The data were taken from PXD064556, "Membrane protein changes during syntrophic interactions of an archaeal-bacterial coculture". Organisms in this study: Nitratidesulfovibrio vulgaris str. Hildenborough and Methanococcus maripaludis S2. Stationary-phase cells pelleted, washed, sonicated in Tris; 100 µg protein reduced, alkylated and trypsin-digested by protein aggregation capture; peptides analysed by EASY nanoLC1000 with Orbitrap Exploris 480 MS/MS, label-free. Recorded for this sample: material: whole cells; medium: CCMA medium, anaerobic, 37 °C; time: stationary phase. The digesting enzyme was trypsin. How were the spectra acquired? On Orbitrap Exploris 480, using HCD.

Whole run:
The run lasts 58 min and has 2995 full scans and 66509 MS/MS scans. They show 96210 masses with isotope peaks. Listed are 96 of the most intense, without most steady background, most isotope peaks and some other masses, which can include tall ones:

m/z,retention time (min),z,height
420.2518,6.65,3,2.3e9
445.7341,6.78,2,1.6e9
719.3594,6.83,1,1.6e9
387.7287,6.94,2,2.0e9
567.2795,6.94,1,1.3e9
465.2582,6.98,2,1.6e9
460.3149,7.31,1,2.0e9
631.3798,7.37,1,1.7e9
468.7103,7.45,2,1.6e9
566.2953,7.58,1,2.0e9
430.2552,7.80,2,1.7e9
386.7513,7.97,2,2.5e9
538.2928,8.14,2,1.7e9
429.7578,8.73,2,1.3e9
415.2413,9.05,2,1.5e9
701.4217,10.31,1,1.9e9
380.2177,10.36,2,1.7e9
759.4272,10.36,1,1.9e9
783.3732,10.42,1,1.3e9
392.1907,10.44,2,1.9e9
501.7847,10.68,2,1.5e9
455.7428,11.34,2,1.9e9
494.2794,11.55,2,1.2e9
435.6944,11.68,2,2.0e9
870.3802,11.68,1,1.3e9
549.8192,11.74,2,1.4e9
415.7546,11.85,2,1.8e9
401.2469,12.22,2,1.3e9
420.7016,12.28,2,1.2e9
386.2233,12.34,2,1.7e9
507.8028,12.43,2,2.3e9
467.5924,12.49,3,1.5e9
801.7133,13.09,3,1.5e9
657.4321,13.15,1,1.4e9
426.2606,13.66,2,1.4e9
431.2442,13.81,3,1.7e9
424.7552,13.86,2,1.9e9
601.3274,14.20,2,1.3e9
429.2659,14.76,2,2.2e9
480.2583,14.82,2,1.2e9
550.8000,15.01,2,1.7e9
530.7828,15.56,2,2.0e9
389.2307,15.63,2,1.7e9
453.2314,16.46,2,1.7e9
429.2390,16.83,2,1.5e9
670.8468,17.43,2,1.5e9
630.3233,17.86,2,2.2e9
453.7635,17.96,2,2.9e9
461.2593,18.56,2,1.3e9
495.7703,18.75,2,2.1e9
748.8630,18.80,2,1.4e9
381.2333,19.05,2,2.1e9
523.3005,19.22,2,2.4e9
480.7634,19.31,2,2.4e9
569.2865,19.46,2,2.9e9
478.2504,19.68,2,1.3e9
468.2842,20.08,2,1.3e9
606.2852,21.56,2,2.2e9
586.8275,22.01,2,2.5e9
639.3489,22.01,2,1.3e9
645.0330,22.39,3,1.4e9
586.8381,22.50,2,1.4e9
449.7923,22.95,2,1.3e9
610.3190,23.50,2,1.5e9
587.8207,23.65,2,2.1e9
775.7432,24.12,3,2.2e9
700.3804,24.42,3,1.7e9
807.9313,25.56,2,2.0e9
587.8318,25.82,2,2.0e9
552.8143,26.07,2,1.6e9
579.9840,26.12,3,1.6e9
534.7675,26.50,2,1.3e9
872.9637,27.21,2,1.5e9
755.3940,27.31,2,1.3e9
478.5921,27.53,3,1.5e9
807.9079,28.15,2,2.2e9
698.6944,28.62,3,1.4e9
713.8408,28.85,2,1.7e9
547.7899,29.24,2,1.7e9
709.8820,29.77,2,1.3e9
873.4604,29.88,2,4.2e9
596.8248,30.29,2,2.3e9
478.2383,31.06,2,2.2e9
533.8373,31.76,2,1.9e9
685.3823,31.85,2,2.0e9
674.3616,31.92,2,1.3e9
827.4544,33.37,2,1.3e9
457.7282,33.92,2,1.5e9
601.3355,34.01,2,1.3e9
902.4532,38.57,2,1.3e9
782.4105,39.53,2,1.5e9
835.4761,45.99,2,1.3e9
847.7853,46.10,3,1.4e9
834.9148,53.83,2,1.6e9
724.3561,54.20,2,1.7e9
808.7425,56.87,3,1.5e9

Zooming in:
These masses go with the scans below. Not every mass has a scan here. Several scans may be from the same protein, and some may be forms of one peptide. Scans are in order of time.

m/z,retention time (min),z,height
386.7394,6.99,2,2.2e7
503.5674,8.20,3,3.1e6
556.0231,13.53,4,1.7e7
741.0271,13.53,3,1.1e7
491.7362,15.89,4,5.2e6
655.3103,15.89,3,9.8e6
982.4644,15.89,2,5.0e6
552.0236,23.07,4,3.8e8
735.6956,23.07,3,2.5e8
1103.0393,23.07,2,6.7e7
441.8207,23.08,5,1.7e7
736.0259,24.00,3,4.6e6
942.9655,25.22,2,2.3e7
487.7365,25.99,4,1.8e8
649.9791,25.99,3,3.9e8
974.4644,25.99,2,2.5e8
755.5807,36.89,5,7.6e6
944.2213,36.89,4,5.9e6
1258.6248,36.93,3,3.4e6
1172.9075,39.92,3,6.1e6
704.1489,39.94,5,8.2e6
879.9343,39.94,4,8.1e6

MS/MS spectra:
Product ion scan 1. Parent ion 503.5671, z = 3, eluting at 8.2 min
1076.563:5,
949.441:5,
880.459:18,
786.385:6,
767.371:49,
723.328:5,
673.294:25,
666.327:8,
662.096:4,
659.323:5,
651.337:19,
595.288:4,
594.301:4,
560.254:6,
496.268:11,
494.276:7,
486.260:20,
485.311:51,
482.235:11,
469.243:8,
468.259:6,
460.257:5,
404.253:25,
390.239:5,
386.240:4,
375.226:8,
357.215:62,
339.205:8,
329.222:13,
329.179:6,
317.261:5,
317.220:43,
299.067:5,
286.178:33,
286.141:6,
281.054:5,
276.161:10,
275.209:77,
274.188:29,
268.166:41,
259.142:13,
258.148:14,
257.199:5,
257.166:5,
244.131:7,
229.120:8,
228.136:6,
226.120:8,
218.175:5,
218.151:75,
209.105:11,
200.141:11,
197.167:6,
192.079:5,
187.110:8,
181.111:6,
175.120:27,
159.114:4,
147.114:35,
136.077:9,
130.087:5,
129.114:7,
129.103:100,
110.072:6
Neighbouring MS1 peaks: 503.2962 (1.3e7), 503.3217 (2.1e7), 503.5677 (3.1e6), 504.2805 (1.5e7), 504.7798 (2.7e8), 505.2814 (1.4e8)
Best match: TREGNDLYHEM[+15.9949]K, fairly high
Protein: ATP synthase subunit beta (atpD, Q72E04, Nitratidesulfovibrio vulgaris)
Identified fragments: y1 147.114, y4 560.254, b6 673.294, b7 786.385, b8 949.441, y1-H2O 129.103, y1-NH3 130.087, y5-CH4SO 659.323, p-CH4SO+++ 482.235, imm(H) 110.072, imm(R) 129.114, imm(Y) 136.077

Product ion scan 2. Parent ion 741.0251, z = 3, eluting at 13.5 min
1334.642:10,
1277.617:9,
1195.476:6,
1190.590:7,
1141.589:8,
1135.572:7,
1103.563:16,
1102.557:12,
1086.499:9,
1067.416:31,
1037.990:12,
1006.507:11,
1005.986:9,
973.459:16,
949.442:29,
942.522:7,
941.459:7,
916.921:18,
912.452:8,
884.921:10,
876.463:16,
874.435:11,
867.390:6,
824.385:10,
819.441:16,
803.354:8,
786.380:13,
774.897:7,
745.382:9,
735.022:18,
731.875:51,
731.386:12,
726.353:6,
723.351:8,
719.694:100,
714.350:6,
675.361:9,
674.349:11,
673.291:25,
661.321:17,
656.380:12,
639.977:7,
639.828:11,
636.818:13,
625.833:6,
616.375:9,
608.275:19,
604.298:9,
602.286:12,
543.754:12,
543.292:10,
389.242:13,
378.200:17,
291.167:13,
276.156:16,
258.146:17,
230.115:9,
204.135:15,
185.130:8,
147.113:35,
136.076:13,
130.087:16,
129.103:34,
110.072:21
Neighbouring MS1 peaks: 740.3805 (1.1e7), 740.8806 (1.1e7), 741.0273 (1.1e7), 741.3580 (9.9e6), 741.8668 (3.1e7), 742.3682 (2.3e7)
Relative to scan 1, this peptide measures about 712.37 Da heavier. Shared peaks include scan 1's b6, b7, b8 and y1.
Best match: TREGNDLYHEM[+15.9949]KDAGVLEK, high
Protein: ATP synthase subunit beta (atpD, Q72E04, Nitratidesulfovibrio vulgaris)
Identified fragments: y1 147.113, y2 276.156, y3 389.242, y6 616.375, y10 1135.572, y11++ 636.818, y13++ 774.897, b6 673.291, b7 786.380, b8 949.442, b9 1086.499, b9++ 543.754, b10++ 608.275, b13++ 803.354, b15++ 867.390, b16++ 916.921, b17++ 973.459, b18++ 1037.990, y1-H2O 129.103, y1-NH3 130.087, y2-H2O 258.146, p-CH4SO+++ 719.694, p-H2O+++ 735.022, imm(H) 110.072, imm(Y) 136.076
Likely also present: GRVTEIYGPESSGK (2+, m/z 740.38): y2 204.135, y3 291.167, y4 378.200, b5 543.292, y6 604.298, b6 656.380, y7 661.321, b7 819.441, y8 824.385, b8 876.463, b10 1102.557

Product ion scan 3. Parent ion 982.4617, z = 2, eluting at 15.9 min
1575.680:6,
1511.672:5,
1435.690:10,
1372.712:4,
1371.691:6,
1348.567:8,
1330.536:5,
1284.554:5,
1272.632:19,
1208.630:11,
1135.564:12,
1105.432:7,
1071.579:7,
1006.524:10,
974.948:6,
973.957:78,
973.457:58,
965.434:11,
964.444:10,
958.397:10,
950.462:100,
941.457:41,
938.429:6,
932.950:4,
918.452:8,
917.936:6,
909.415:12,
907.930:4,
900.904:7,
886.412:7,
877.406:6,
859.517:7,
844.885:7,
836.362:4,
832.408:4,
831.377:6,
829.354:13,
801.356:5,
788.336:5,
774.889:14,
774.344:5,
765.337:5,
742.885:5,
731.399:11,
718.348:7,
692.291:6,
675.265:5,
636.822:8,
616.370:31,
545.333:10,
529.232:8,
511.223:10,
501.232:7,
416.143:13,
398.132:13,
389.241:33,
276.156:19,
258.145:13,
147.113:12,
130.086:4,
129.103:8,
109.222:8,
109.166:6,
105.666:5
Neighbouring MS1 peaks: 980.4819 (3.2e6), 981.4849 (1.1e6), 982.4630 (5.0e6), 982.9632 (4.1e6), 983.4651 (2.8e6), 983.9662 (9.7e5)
Against scan 2, this peptide measures about 257.14 Da lighter. The peaks in common include scan 2's y1, y2, y3, y6, y10, y11++ and y13++. Shifted by that mass, divided by the ion's charge: scan 2's b6 to 416.143 (b4 here), b7 to 529.232 (b5 here), b8 to 692.291 (b6 here), b9 to 829.354 (b7 here), b16++ to 788.336 (b14++ here).
Best match: EGNDLYHEM[+15.9949]KDAGVLEK, high
Protein: ATP synthase subunit beta (atpD, Q72E04, Nitratidesulfovibrio vulgaris)
Identified fragments: y1 147.113, y2 276.156, y3 389.241, y5 545.333, y6 616.370, y7 731.399, y9 1006.524, y10 1135.564, y11 1272.632, y11++ 636.822, y12 1435.690, y12++ 718.348, y13++ 774.889, y14++ 832.408, y16++ 917.936, b4 416.143, b5 529.232, b6 692.291, b7 829.354, b8 958.397, b9 1105.432, b11 1348.567, b14 1575.680, b14++ 788.336, b15++ 844.885, b16++ 909.415, y1-H2O 129.103, y1-NH3 130.086, y2-H2O 258.145, y10-CH4SO 1071.579, y11-CH4SO 1208.630, y12-CH4SO 1371.691, b4-H2O 398.132, b5-H2O 511.223, b6-NH3 675.265, b11-CH4SO 1284.554, b11-H2O 1330.536, b15-NH3++ 836.362, b16-NH3++ 900.904, a5 501.232, a7 801.356, p-CH4SO++ 950.462, p-H2O++ 973.457, p-NH3++ 973.957

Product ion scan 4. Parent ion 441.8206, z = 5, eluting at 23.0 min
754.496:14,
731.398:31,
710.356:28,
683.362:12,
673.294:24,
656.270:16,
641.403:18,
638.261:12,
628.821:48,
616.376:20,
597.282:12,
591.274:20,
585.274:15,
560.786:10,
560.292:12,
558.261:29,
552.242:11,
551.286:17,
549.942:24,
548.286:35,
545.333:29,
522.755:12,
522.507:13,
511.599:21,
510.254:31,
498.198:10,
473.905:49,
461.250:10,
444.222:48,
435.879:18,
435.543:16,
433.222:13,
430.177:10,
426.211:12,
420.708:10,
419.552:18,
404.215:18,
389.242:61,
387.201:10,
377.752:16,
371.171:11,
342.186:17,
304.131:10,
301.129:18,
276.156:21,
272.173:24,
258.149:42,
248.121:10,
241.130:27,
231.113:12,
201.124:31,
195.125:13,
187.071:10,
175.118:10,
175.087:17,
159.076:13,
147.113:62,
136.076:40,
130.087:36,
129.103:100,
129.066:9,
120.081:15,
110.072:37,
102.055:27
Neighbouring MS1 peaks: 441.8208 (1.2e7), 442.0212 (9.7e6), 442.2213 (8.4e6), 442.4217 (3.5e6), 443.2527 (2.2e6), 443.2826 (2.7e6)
Against scan 2, the neutral mass is about 15.99 Da lighter. Recurring here: scan 2's b6, y1, y2, y3 and y6. Moved by the same mass, divided by the ion's charge: that scan's y11++ to 628.821.
Best match: TREGNDLYHEMKDAGVLEK, high
Protein: ATP synthase subunit beta (atpD, Q72E04, Nitratidesulfovibrio vulgaris)
Identified fragments: y1 147.113, y2 276.156, y3 389.242, y3++ 195.125, y5 545.333, y6 616.376, y7 731.398, y10++ 560.292, y11++ 628.821, y11+++ 419.552, y12++ 710.356, y12+++ 473.905, y13+++ 511.599, y14+++ 549.942, b3 387.201, b4 444.222, b5 558.261, b6 673.294, y1-H2O 129.103, y1-NH3 130.087, y2-H2O 258.149, y10-H2O++ 551.286, b2-NH3 241.130, b4-H2O 426.211, b6-NH3 656.270, internal-AG 129.066, internal-EG-CO 159.076, internal-EG 187.071, internal-YH 301.129, internal-YHE 430.177, imm(E) 102.055, imm(H) 110.072, imm(Y) 136.076

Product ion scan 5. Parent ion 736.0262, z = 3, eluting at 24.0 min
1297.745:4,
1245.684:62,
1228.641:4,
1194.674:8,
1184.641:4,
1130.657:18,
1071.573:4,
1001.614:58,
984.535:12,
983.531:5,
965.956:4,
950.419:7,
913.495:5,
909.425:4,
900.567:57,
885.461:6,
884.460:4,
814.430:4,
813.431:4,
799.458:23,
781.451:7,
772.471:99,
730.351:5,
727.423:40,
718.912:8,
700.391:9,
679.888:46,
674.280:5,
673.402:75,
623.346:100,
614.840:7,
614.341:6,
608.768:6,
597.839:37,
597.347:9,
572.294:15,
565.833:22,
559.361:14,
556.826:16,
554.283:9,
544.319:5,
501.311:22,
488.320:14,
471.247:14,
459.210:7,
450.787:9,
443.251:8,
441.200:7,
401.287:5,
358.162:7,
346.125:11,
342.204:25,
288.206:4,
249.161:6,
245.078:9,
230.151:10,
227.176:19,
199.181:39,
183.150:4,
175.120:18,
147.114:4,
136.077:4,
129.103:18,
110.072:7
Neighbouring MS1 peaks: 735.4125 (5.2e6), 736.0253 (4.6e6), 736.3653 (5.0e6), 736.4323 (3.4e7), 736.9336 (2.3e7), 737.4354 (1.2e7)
Best match: TREGN[+0.9840]DLYHEMKDAGVLEK, very low
Protein: ATP synthase subunit beta (atpD, Q72E04, Nitratidesulfovibrio vulgaris), if the peptide is right
Identified fragments: y1 147.114, b6 674.280, b8 950.419, b10++ 608.768, b16++ 909.425, b17++ 965.956, y1-H2O 129.103, p-NH3+++ 730.351, imm(H) 110.072, imm(Y) 136.077

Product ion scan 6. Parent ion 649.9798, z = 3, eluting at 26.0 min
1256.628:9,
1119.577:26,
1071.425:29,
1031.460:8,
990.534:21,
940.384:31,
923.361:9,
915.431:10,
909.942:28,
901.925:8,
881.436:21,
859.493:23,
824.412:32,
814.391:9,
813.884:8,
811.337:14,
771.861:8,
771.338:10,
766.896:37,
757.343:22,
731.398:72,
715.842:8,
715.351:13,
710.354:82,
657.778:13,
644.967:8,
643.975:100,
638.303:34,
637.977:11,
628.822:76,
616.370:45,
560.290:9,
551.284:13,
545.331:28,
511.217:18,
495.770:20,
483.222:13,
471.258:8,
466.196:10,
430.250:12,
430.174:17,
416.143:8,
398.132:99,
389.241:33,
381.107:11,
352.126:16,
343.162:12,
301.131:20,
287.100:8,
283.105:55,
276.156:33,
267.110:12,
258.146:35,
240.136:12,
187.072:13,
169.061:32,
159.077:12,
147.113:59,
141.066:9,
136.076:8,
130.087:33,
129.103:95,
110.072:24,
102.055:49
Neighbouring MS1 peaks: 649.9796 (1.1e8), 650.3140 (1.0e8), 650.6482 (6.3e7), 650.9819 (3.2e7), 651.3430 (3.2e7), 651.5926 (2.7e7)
Relative to scan 3, this peptide measures about 15.99 Da lighter. The peaks in common include scan 3's b4, y1, y2, y3, y5, y6 and y7. Shifted by that mass, divided by the ion's charge: scan 3's y9 to 990.534, y10 to 1119.577, y11 to 1256.628, y11++ to 628.822, y12++ to 710.354.
Best match: EGNDLYHEMKDAGVLEK, high
Protein: ATP synthase subunit beta (atpD, Q72E04, Nitratidesulfovibrio vulgaris)
Identified fragments: y1 147.113, y2 276.156, y3 389.241, y5 545.331, y6 616.370, y7 731.398, y8 859.493, y8++ 430.250, y9 990.534, y9++ 495.770, y10 1119.577, y10++ 560.290, y11 1256.628, y11++ 628.822, y12++ 710.354, y13++ 766.896, y14++ 824.412, y15++ 881.436, y16++ 909.942, b2 187.072, b4 416.143, y1-H2O 129.103, y1-NH3 130.087, y2-H2O 258.146, y10-H2O++ 551.284, b2-H2O 169.061, b3-H2O 283.105, b4-H2O 398.132, b5-H2O 511.217, b7-H2O 811.337, b8-H2O 940.384, b9-H2O 1071.425, b11-H2O++ 657.778, b14-H2O++ 771.338, a1 102.055, a2 159.077, p-H2O+++ 643.975, internal-HE 267.110, internal-GND 287.100, internal-YH 301.131, internal-NDL 343.162, internal-YHE 430.174, imm(H) 110.072, imm(Y) 136.076

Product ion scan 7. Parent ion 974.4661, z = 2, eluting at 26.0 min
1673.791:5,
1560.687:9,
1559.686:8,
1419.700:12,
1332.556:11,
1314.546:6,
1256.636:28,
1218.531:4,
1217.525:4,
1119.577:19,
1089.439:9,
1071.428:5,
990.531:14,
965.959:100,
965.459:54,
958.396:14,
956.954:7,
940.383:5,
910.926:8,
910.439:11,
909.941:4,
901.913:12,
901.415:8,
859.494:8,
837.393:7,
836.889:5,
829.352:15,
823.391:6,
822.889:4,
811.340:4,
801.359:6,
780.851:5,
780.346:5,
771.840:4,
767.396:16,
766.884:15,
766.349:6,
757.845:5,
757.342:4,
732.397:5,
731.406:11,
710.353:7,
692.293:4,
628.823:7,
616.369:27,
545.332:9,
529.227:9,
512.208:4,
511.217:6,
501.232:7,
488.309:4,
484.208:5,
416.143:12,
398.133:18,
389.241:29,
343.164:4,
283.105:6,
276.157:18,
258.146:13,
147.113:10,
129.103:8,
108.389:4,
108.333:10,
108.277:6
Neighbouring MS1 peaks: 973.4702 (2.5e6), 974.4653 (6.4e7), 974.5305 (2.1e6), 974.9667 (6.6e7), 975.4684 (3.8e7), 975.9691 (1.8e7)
Same neutral mass as scan 6, at another charge and at about the same time. Recurring here: scan 6's y6, y8, y9, y10, y11, y11++, y12++ and y16++.
Best match: EGNDLYHEMKDAGVLEK, high
Protein: ATP synthase subunit beta (atpD, Q72E04, Nitratidesulfovibrio vulgaris)
Identified fragments: y1 147.113, y2 276.157, y3 389.241, y4 488.309, y5 545.332, y6 616.369, y8 859.494, y9 990.531, y10 1119.577, y11 1256.636, y11++ 628.823, y12 1419.700, y12++ 710.353, y16++ 909.941, b4 416.143, b5 529.227, b6 692.293, b7 829.352, b8 958.396, b9 1089.439, b10 1217.525, b11 1332.556, b14 1559.686, b14++ 780.346, b15++ 836.889, b16++ 901.415, y1-H2O 129.103, y2-H2O 258.146, b3-H2O 283.105, b4-H2O 398.133, b5-H2O 511.217, b7-H2O 811.340, b8-H2O 940.383, b9-H2O 1071.428, b11-H2O 1314.546, b14-NH3++ 771.840, a5 501.232, a7 801.359, p-H2O++ 965.459, p-NH3++ 965.959, internal-NDL 343.164, b14++ 13C 780.851, b15++ 13C 837.393, b16++ 13C 901.913, b10 13C 1218.531, b14 13C 1560.687

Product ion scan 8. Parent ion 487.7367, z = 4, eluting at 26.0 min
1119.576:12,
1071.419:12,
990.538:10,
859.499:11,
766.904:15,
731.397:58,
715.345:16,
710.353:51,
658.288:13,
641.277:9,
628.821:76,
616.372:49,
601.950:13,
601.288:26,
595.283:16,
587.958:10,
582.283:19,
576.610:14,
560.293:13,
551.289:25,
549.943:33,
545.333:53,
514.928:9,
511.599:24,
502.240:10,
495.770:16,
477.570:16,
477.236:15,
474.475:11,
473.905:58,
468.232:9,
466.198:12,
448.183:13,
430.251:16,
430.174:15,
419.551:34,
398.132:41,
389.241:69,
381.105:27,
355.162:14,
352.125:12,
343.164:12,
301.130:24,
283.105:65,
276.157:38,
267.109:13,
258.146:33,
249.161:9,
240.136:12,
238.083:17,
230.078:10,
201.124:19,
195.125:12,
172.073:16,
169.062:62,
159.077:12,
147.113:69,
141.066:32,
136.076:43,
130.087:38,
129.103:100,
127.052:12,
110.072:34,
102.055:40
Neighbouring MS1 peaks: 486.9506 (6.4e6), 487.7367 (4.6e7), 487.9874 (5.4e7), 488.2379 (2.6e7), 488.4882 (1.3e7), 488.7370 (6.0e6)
Same neutral mass as scan 7, at another charge and at about the same time. The peaks in common include that scan's y3, y5, y6, y8, y9, y10, y11++ and y12++.
Best match: EGNDLYHEMKDAGVLEK, high
Protein: ATP synthase subunit beta (atpD, Q72E04, Nitratidesulfovibrio vulgaris)
Identified fragments: y1 147.113, y2 276.157, y3 389.241, y3++ 195.125, y5 545.333, y6 616.372, y7 731.397, y8 859.499, y8++ 430.251, y9 990.538, y9++ 495.770, y10 1119.576, y10++ 560.293, y11++ 628.821, y11+++ 419.551, y12++ 710.353, y12+++ 473.905, y13++ 766.904, y13+++ 511.599, y14+++ 549.943, y15+++ 587.958, y1-H2O 129.103, y1-NH3 130.087, y2-H2O 258.146, y10-H2O++ 551.289, b2-H2O 169.062, b3-H2O 283.105, b4-H2O 398.132, b9-H2O 1071.419, a1 102.055, a2 159.077, internal-GN 172.073, internal-ND 230.078, internal-HE 267.109, internal-YH 301.130, internal-NDL 343.164, internal-YHE 430.174, imm(H) 110.072, imm(Y) 136.076

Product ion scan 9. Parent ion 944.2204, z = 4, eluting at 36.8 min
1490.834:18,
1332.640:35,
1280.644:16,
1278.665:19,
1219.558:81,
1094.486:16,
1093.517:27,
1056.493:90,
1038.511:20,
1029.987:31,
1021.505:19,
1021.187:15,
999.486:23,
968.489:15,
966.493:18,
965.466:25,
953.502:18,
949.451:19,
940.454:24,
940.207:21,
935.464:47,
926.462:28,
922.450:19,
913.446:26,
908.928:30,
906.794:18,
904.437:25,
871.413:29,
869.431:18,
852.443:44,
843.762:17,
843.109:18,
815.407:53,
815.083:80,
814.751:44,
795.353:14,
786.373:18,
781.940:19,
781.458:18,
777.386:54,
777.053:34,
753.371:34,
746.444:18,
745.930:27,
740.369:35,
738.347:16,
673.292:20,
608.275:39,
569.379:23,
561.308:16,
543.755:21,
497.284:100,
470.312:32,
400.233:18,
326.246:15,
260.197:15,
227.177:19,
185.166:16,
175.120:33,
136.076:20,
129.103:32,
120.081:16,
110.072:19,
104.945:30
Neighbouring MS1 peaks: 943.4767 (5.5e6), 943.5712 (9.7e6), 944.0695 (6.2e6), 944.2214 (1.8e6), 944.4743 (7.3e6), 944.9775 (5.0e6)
Relative to scan 2, this peptide measures about 1552.80 Da heavier. Recurring here: that scan's b6, b7, b8, b9++ and b10++.
Best match: TREGNDLYHEMKDAGVLEKAALIYGQMNEPPGAR, high
Protein: ATP synthase subunit beta (atpD, Q72E04, Nitratidesulfovibrio vulgaris)
Identified fragments: y1 175.120, y4 400.233, y5 497.284, y7 740.369, y8 871.413, y10 1056.493, y11 1219.558, y12 1332.640, b6 673.292, b7 786.373, b8 949.451, b9++ 543.755, b10++ 608.275, b13++ 795.353, b16++ 908.928, b17++ 965.466, b18++ 1029.987, b20+++ 753.371, b21+++ 777.053, b22+++ 814.751, b23+++ 852.443, b24+++ 906.794, b26+++ 968.489, internal-LI 227.177, imm(H) 110.072, imm(Y) 136.076, b21+++ 13C 777.386, b22+++ 13C 815.083

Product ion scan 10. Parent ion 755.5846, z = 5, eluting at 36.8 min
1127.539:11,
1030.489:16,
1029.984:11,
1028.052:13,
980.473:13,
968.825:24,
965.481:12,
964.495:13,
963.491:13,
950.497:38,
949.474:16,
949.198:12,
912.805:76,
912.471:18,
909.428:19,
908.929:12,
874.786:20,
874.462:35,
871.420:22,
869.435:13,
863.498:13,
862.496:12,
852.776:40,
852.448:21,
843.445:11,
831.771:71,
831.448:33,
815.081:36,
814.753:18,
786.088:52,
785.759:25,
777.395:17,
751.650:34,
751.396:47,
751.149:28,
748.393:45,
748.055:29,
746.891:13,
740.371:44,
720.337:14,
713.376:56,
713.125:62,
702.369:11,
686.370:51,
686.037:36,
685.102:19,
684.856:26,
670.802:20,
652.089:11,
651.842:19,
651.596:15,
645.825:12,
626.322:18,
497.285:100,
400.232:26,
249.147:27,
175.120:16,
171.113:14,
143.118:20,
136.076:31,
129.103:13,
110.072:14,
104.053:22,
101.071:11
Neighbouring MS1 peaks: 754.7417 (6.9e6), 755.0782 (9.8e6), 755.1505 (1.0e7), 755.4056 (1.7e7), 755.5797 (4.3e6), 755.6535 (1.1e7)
The same neutral mass as scan 9, at another charge and at about the same time. The peaks in common include scan 9's b18++, b22+++, b23+++, y1, y4, y5, y7 and y8.
Best match: TREGNDLYHEMKDAGVLEKAALIYGQMNEPPGAR, fairly high
Protein: ATP synthase subunit beta (atpD, Q72E04, Nitratidesulfovibrio vulgaris)
Identified fragments: y1 175.120, y4 400.232, y5 497.285, y5++ 249.147, y6 626.322, y7 740.371, y8 871.420, y19+++ 686.370, b16++ 908.929, b18++ 1029.984, b22+++ 814.753, b23+++ 852.448, imm(Q) 101.071, imm(M) 104.053, imm(H) 110.072, imm(Y) 136.076, b22+++ 13C 815.081, b23+++ 13C 852.776, b16++ 13C 909.428, b18++ 13C 1030.489

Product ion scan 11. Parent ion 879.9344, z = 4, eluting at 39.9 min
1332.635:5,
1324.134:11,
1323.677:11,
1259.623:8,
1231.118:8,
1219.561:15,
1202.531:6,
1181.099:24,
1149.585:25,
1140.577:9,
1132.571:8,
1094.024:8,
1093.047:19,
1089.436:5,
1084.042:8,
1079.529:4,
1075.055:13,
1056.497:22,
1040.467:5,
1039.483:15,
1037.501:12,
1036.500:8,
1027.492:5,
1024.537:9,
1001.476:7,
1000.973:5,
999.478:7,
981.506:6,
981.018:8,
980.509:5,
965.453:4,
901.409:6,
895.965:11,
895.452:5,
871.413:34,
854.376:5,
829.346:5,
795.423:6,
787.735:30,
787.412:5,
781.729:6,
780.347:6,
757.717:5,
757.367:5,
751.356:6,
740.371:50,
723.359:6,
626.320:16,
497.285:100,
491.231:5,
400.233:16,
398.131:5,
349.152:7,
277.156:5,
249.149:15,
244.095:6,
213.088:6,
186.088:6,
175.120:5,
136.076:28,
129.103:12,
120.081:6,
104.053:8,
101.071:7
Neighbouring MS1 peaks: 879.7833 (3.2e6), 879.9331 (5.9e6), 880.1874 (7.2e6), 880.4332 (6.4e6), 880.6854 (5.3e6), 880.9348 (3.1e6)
Relative to scan 9, this peptide measures about 257.14 Da lighter. Recurring here: scan 9's y1, y4, y5, y7, y8, y10, y11 and y12. Moved by the same mass, divided by the ion's charge: scan 9's b16++ to 780.347 (b14++ here), b18++ to 901.409 (b16++ here).
Best match: EGNDLYHEMKDAGVLEKAALIYGQMNEPPGAR, high
Protein: ATP synthase subunit beta (atpD, Q72E04, Nitratidesulfovibrio vulgaris)
Identified fragments: y1 175.120, y4 400.233, y5 497.285, y5++ 249.149, y6 626.320, y7 740.371, y8 871.413, y9 999.478, y10 1056.497, y11 1219.561, y12 1332.635, y13++ 723.359, b7 829.346, b9 1089.436, b14++ 780.347, b16++ 901.409, b17++ 965.453, b18++ 1000.973, b19++ 1036.500, b20++ 1093.047, b21++ 1149.585, b22++ 1231.118, b23++ 1259.623, b24++ 1323.677, y8-NH3 854.376, y9-H2O++ 491.231, y10-NH3 1039.483, y11-NH3 1202.531, b4-H2O 398.131, b19-H2O++ 1027.492, b20-H2O++ 1084.042, b21-H2O++ 1140.577, internal-GQ 186.088, internal-NE 244.095, internal-LY 277.156, internal-YGQ 349.152, imm(Q) 101.071, imm(M) 104.053, imm(Y) 136.076, b18++ 13C 1001.476

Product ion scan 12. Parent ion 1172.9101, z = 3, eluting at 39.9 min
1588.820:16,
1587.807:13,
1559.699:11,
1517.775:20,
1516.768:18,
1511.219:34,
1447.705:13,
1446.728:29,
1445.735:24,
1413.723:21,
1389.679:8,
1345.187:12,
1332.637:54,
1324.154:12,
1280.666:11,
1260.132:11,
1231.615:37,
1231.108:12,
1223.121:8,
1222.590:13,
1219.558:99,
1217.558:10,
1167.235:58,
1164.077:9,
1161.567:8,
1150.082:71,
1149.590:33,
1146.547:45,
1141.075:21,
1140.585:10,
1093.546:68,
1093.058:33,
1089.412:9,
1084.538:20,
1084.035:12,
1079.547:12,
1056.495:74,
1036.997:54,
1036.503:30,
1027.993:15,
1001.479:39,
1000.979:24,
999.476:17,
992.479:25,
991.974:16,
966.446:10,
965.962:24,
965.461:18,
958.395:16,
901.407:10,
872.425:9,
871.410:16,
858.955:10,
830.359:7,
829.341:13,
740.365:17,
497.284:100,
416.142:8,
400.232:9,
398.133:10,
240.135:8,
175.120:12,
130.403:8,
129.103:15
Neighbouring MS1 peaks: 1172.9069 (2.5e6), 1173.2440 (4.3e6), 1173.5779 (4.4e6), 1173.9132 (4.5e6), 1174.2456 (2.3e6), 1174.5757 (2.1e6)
Same neutral mass as scan 11, in a different charge state and at about the same time. The peaks in common include that scan's y4, y5, y7, y8, y9, y10, y11 and y12.
Best match: EGNDLYHEMKDAGVLEKAALIYGQMNEPPGAR, high
Protein: ATP synthase subunit beta (atpD, Q72E04, Nitratidesulfovibrio vulgaris)
Identified fragments: y1 175.120, y4 400.232, y5 497.284, y7 740.365, y8 871.410, y9 999.476, y10 1056.495, y11 1219.558, y12 1332.637, y13 1445.735, y14 1516.768, y15 1587.807, y21++ 1093.058, b4 416.142, b7 829.341, b8 958.395, b9 1089.412, b14 1559.699, b16++ 901.407, b17++ 965.461, b18++ 1000.979, b19++ 1036.503, b21++ 1149.590, b22++ 1231.108, b4-H2O 398.133, b18-H2O++ 991.974, b18-NH3++ 992.479, b19-NH3++ 1027.993, b20-H2O++ 1084.035, b20-NH3++ 1084.538, b21-H2O++ 1140.585, b21-NH3++ 1141.075, b22-NH3++ 1222.590, p-NH3+++ 1167.235, b17++ 13C 965.962, b18++ 13C 1001.479, b19++ 13C 1036.997, b21++ 13C 1150.082, y13 13C 1446.728, y14 13C 1517.775, y15 13C 1588.820

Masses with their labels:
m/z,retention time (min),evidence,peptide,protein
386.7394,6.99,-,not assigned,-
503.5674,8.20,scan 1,TREGNDLYHEM[+15.9949]K,atpD
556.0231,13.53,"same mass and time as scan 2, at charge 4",TREGNDLYHEM[+15.9949]KDAGVLEK,atpD
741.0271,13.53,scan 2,TREGNDLYHEM[+15.9949]KDAGVLEK,atpD
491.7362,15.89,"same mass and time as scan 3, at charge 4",EGNDLYHEM[+15.9949]KDAGVLEK,atpD
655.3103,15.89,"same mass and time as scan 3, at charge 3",EGNDLYHEM[+15.9949]KDAGVLEK,atpD
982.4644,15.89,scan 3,EGNDLYHEM[+15.9949]KDAGVLEK,atpD
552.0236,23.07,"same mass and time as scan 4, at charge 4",TREGNDLYHEMKDAGVLEK,atpD
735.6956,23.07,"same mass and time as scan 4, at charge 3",TREGNDLYHEMKDAGVLEK,atpD
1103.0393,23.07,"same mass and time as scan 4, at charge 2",TREGNDLYHEMKDAGVLEK,atpD
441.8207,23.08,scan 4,TREGNDLYHEMKDAGVLEK,atpD
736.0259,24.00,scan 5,TREGN[+0.9840]DLYHEMKDAGVLEK (only a guess),"atpD, if the peptide is right"
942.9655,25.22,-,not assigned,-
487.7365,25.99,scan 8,EGNDLYHEMKDAGVLEK,atpD
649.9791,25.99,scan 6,EGNDLYHEMKDAGVLEK,atpD
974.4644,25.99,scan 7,EGNDLYHEMKDAGVLEK,atpD
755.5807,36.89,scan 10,TREGNDLYHEMKDAGVLEKAALIYGQMNEPPGAR,atpD
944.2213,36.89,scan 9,TREGNDLYHEMKDAGVLEKAALIYGQMNEPPGAR,atpD
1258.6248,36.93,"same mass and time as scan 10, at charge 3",TREGNDLYHEMKDAGVLEKAALIYGQMNEPPGAR,atpD
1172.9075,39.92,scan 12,EGNDLYHEMKDAGVLEKAALIYGQMNEPPGAR,atpD
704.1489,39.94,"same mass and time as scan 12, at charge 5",EGNDLYHEMKDAGVLEKAALIYGQMNEPPGAR,atpD
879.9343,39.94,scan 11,EGNDLYHEMKDAGVLEKAALIYGQMNEPPGAR,atpD

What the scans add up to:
- Scans 1, 2, 3, 4, 6, 7, 8, 9, 10, 11 and 12: 5 peptides of ATP synthase subunit beta (atpD, Q72E04, Nitratidesulfovibrio vulgaris). These scans cover residues 190-223 of its 470 residues. Scan 5 may belong here too.